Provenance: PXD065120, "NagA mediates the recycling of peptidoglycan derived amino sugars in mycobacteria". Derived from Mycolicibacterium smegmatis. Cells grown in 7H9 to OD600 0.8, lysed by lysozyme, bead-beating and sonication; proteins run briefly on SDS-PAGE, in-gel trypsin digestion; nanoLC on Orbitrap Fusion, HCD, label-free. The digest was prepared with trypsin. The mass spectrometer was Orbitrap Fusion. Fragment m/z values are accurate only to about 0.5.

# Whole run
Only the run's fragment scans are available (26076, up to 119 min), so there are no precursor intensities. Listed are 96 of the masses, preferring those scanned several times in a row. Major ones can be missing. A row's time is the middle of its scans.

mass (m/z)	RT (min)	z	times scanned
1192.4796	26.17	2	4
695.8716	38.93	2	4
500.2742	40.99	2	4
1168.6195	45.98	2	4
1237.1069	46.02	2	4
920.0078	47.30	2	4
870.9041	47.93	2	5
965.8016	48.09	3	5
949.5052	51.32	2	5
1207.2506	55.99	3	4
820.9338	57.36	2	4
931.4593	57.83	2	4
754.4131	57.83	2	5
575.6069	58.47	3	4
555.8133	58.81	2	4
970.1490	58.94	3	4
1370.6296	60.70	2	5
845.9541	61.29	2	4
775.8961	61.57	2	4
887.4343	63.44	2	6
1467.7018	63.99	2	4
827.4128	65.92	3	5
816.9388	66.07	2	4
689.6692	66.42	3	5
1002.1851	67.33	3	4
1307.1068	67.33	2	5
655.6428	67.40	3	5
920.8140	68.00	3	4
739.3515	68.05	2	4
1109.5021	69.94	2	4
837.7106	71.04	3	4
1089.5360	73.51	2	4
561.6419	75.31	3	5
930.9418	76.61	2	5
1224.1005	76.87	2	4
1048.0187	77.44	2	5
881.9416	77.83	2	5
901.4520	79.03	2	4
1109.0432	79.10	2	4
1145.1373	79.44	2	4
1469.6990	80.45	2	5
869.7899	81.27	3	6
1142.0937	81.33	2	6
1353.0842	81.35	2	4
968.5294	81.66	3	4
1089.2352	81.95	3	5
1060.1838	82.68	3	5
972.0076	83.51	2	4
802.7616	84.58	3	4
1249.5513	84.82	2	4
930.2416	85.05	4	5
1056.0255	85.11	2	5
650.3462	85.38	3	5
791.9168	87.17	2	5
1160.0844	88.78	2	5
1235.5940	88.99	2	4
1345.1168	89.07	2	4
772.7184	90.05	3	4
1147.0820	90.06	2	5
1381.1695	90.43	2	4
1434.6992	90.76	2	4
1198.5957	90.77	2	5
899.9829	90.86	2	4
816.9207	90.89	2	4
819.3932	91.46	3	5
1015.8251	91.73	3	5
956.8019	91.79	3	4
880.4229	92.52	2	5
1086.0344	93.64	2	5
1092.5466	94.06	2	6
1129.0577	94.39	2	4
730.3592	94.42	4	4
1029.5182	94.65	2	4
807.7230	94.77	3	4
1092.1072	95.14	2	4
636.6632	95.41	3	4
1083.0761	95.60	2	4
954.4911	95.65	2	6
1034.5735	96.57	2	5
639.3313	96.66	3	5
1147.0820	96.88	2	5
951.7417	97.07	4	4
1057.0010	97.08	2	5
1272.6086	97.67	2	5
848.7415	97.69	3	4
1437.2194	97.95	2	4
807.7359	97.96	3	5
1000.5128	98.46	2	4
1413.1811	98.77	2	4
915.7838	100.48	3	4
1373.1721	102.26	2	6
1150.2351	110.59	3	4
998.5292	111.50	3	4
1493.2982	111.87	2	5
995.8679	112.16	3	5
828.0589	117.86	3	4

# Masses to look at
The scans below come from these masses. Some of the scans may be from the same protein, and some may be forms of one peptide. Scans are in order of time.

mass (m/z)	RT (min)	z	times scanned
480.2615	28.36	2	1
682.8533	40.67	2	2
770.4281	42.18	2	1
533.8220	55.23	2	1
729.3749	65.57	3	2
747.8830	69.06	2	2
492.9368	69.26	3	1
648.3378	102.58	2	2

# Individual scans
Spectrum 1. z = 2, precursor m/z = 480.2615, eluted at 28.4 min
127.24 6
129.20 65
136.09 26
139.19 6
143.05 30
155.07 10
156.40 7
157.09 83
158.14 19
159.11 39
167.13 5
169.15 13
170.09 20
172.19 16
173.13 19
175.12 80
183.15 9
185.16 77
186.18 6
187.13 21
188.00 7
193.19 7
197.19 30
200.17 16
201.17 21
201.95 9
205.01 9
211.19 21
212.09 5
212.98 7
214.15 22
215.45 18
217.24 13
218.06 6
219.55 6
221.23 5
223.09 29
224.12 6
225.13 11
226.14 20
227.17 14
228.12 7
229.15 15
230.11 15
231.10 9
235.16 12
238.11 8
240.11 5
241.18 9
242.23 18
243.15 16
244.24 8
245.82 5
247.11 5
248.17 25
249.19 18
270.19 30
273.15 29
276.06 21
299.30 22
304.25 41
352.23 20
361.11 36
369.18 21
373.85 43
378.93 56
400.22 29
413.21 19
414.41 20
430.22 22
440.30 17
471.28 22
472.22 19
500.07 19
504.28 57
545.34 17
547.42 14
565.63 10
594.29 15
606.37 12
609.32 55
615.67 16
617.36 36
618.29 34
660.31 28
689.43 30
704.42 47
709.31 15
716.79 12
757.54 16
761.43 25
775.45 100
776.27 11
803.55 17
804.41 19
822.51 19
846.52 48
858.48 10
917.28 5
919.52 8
Possible sequences:
1. LAASIAEER (near certain, 99%)
Protein: Glycine/D-amino acid oxidase (MSMEG_6471, A0R696)
Labelled peaks:
157.09	a2+ or y1-H2O+
167.13	b2-H2O+
175.12	y1+
185.16	b2+
238.11	b3-H2O+
304.25	y2+
471.28	precursor-H2O++
504.28	y4+
617.36	y5+
704.42	y6+
775.45	y7+
776.27	y7+ isotope
846.52	y8+

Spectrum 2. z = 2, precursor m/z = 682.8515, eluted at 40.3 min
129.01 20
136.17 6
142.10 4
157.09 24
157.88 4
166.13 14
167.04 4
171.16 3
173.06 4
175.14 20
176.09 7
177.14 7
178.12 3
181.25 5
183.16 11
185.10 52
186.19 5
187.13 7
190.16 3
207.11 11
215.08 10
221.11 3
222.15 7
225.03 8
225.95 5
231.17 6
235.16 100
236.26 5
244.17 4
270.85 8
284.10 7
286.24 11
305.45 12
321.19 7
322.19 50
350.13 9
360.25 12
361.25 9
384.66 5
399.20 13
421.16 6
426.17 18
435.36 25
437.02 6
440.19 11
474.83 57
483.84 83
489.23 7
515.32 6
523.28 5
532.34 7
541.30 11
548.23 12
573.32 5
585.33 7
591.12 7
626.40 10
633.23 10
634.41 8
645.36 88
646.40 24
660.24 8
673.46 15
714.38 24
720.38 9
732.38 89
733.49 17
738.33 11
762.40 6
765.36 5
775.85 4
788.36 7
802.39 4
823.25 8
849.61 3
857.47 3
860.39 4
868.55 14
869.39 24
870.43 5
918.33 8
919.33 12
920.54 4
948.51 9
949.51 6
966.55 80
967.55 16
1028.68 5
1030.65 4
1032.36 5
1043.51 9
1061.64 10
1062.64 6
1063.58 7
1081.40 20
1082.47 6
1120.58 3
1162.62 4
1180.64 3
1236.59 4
Possible sequences:
1. LAVDPHSPPEFR (near certain, 99%)
Protein: PgPepO oligopeptidase Metallo peptidase MEROPS family M13 (MSMEI_0227, I7FCS2)
Labelled peaks:
157.09	a2+ or y1-H2O+
175.14	y1+
185.10	b2+
284.10	b3+
322.19	y2+
399.20	b4+
426.17	y7-H2O++
435.36	y7++
474.83	y8-H2O++
483.84	y8++
541.30	y9++
548.23	y4+
626.40	y11++
633.23	b6+
645.36	y5+
646.40	y5+ isotope
714.38	y6-H2O+
720.38	b7+
732.38	y6+
733.49	y6+ isotope
869.39	y7+
870.43	y7+ isotope
948.51	y8-H2O+
966.55	y8+
967.55	y8+ isotope
1043.51	b10+
1063.58	y9-H2O+
1081.40	y9+
1082.47	y9+ isotope
1180.64	y10+

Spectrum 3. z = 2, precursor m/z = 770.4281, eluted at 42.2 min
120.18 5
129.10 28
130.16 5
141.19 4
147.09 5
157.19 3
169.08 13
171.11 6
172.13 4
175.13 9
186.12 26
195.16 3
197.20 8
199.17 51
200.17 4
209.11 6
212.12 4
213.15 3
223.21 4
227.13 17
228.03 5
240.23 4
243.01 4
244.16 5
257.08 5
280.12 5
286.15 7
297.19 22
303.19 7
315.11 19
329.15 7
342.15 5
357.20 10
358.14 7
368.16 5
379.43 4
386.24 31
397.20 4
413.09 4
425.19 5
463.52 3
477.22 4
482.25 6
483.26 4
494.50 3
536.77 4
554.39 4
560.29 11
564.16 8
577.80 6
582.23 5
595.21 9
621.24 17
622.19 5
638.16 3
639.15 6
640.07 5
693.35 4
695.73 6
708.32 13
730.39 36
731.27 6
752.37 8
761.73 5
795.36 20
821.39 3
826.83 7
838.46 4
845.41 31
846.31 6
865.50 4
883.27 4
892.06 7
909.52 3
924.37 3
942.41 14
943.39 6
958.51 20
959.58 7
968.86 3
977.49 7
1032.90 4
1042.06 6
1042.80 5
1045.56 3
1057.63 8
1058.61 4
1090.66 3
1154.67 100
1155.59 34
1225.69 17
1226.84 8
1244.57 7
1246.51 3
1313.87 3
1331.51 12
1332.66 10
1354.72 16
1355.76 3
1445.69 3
Possible sequences:
1. GKEAPVIDGLTGVQR (near certain, 99%)
Protein: PgPepO oligopeptidase Metallo peptidase MEROPS family M13 (MSMEI_0227, I7FCS2)
Labelled peaks:
157.19	y1-H2O+
169.08	b2-NH3+
175.13	y1+
186.12	b2+
286.15	y2-NH3+
297.19	b3-H2O+
303.19	y2+
315.11	b3+
357.20	y7-H2O++ or y7-NH3++
368.16	b4-H2O+
386.24	b4+
483.26	b5+
554.39	a6+
560.29	y5+
577.80	y11++
582.23	b6+
730.39	y7+
731.27	y7+ isotope
845.41	y8+
846.31	y8+ isotope
958.51	y9+
959.58	y9+ isotope
1057.63	y10+
1058.61	y10+ isotope
1154.67	y11+
1155.59	y11+ isotope
1225.69	y12+
1226.84	y12+ isotope
1354.72	y13+
1355.76	y13+ isotope

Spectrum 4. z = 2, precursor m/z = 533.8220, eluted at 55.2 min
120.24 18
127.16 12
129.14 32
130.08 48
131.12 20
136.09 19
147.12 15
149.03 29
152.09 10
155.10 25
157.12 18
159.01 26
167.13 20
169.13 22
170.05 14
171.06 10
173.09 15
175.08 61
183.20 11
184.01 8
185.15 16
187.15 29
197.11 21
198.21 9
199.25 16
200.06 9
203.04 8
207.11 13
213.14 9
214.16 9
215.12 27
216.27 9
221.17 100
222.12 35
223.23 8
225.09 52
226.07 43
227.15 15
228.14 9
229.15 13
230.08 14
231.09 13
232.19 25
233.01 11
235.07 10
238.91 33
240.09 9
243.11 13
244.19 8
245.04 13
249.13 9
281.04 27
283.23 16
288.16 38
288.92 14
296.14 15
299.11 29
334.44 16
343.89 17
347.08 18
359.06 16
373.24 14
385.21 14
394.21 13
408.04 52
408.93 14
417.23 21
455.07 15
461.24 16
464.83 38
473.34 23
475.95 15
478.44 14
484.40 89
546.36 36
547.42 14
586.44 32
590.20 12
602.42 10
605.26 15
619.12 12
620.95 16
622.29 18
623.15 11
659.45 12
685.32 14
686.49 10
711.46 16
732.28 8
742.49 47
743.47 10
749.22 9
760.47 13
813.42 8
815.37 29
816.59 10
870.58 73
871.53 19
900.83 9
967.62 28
Possible sequences:
1. VPGAGVINALR (near certain, 99%)
Protein: Phosphodiesterase (MSMEG_3492, A0QY08)
Labelled peaks:
157.12	y1-H2O+
169.13	a2+
175.08	y1+
197.11	b2+
288.16	y2+
473.34	y4+
484.40	y10++
586.44	y5+
742.49	y7+
743.47	y7+ isotope
813.42	y8+
870.58	y9+
871.53	y9+ isotope
967.62	y10+

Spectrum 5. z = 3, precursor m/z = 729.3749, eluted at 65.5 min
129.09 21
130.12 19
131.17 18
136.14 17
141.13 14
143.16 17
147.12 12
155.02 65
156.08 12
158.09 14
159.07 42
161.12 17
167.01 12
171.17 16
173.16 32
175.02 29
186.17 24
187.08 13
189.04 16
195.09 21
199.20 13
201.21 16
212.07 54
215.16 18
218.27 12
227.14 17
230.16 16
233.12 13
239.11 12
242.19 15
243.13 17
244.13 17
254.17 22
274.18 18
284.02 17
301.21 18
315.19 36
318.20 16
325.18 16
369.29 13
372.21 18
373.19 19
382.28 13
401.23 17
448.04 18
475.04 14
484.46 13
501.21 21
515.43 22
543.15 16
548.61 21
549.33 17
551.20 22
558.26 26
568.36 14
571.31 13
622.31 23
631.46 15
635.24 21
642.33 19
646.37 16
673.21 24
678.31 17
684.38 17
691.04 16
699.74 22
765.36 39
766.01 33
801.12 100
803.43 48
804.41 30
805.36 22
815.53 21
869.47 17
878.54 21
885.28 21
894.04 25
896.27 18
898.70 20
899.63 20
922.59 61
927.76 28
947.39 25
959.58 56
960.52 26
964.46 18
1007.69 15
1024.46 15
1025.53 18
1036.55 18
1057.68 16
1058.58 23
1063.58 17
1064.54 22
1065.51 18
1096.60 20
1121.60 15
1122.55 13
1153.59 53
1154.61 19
Possible sequences:
1. ATGLGWAGGYVGHGVTATNLAGR (near certain, 99%)
Protein: Glycine/D-amino acid oxidase (MSMEG_6471, A0R696)
Labelled peaks:
136.14	Y immonium
155.02	b2-H2O+
159.07	W immonium
173.16	b2+
175.02	y1+
212.07	b3-H2O+
230.16	b3+
325.18	b4-H2O+
631.46	y6+
765.36	y16++
801.12	y17++
803.43	y8+
804.41	y8+ isotope
894.04	y18++
922.59	y19++
959.58	y10+
960.52	y10+ isotope
1007.69	y21++
1096.60	y11+
1153.59	y12+
1154.61	y12+ isotope

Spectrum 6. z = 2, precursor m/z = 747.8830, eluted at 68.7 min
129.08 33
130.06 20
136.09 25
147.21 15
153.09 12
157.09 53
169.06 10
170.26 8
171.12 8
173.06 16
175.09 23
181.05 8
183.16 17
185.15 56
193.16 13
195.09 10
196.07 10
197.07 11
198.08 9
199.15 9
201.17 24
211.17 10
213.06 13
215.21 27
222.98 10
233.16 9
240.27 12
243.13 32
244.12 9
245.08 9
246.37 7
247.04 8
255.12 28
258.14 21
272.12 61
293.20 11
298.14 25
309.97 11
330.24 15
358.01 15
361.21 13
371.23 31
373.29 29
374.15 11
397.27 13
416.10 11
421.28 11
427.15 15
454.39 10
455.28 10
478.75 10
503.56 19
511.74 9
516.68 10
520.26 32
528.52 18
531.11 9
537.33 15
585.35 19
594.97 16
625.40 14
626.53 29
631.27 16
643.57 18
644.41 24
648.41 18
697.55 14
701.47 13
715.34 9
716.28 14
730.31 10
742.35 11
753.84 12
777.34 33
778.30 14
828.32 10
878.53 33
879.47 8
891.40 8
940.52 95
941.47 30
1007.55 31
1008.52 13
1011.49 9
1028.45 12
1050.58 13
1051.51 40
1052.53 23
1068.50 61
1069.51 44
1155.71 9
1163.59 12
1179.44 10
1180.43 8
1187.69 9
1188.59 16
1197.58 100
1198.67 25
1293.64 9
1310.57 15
Possible sequences:
1. ALIEQYEQFTPR (near certain, 99%)
Protein: PgPepO oligopeptidase Metallo peptidase MEROPS family M13 (MSMEI_0227, I7FCS2)
Labelled peaks:
136.09	Y immonium
157.09	a2+
175.09	y1+
185.15	b2+
255.12	y2-NH3+
272.12	y2+
298.14	b3+
373.29	y3+
427.15	b4+
520.26	y4+
537.33	b5-H2O+
631.27	y5-NH3+
648.41	y5+
777.34	y6+
778.30	y6+ isotope
940.52	y7+
941.47	y7+ isotope
1051.51	y8-NH3+
1052.53	y8-NH3+ isotope
1068.50	y8+
1069.51	y8+ isotope
1197.58	y9+
1198.67	y9+ isotope
1293.64	y10-NH3+
1310.57	y10+

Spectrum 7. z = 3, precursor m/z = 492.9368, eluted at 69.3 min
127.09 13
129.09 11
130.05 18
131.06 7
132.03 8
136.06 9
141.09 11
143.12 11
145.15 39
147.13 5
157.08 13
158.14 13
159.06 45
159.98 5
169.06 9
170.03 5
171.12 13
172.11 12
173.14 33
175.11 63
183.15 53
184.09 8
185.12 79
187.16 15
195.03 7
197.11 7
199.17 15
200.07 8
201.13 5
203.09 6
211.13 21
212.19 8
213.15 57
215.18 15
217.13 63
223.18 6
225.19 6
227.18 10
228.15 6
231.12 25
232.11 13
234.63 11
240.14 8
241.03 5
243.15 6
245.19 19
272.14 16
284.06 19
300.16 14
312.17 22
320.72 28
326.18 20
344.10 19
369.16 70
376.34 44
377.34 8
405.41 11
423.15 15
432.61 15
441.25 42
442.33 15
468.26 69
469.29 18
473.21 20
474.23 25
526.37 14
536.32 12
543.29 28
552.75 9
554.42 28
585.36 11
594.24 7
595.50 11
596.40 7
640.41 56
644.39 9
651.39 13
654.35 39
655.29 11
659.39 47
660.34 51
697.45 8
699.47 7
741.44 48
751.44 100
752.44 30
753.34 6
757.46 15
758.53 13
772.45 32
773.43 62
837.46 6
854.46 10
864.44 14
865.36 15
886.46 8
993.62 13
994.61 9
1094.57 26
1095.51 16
Possible sequences:
1. ATPLTELPWVGHR (near certain, 99%)
Protein: Glycine/D-amino acid oxidase (MSMEG_6471, A0R696)
Labelled peaks:
145.15	a2+
157.08	y1-H2O+ or y2++
159.06	W immonium
173.14	b2+
175.11	y1+
185.12	y3++
234.63	y4++
312.17	y2+
369.16	y3+
376.34	y6++
468.26	y4+
469.29	y4+ isotope
654.35	y5+
655.29	y5+ isotope
751.44	y6+
752.44	y6+ isotope
864.44	y7+
993.62	y8+
994.61	y8+ isotope
1094.57	y9+
1095.51	y9+ isotope

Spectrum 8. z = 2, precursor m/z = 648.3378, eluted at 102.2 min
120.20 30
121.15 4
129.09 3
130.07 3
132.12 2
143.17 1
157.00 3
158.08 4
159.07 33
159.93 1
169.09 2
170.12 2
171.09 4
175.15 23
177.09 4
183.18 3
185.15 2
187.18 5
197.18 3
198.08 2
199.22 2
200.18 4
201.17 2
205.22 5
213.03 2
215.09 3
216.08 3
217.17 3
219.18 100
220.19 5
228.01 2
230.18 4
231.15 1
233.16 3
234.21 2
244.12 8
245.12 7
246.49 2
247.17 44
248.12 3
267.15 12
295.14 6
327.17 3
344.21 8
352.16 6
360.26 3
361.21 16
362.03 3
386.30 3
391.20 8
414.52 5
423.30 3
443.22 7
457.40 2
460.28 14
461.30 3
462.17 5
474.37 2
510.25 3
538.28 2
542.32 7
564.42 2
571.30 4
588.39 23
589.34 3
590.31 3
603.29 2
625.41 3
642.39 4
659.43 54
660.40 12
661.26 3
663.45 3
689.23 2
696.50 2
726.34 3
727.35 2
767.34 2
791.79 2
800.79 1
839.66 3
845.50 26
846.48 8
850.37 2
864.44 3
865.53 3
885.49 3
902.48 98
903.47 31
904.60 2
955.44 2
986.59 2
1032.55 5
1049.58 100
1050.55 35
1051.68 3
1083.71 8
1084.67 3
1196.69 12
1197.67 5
Possible sequences:
1. VFFGWAQVWR (near certain, 99%)
Protein: PgPepO oligopeptidase Metallo peptidase MEROPS family M13 (MSMEI_0227, I7FCS2)
Labelled peaks:
120.20	F immonium
158.08	y1-NH3+
159.07	W immonium
175.15	y1+
219.18	a2+
247.17	b2+
344.21	y2-NH3+
361.21	y2+
362.03	y2+ isotope
460.28	y3+
461.30	y3+ isotope
571.30	y4-NH3+
588.39	y4+
589.34	y4+ isotope
642.39	y5-NH3+
659.43	y5+
660.40	y5+ isotope
845.50	y6+
846.48	y6+ isotope
885.49	y7-NH3+
902.48	y7+
903.47	y7+ isotope
1032.55	y8-NH3+
1049.58	y8+
1050.55	y8+ isotope
1196.69	y9+
1197.67	y9+ isotope

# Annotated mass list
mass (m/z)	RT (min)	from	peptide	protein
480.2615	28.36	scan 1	LAASIAEER	Glycine/D-amino acid oxidase (A0R696)
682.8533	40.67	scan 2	LAVDPHSPPEFR	PgPepO oligopeptidase Metallo peptidase MEROPS family M13 (I7FCS2)
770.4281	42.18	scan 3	GKEAPVIDGLTGVQR	PgPepO oligopeptidase Metallo peptidase MEROPS family M13 (I7FCS2)
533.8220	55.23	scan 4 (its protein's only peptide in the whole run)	VPGAGVINALR	Phosphodiesterase (A0QY08) (rests on one peptide)
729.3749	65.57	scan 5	ATGLGWAGGYVGHGVTATNLAGR	Glycine/D-amino acid oxidase (A0R696)
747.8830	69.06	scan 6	ALIEQYEQFTPR	PgPepO oligopeptidase Metallo peptidase MEROPS family M13 (I7FCS2)
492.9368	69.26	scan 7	ATPLTELPWVGHR	Glycine/D-amino acid oxidase (A0R696)
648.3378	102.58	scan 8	VFFGWAQVWR	PgPepO oligopeptidase Metallo peptidase MEROPS family M13 (I7FCS2)

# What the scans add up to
- Scans 1, 5 and 7: 3 peptides of Glycine/D-amino acid oxidase (MSMEG_6471, A0R696). These scans cover residues 163-171, 385-407 and 417-429 of its 479 residues.
- Scans 2, 3, 6 and 8: 4 peptides of PgPepO oligopeptidase Metallo peptidase MEROPS family M13 (MSMEI_0227, I7FCS2). These scans cover residues 536-547, 584-608 and 620-631 of its 666 residues.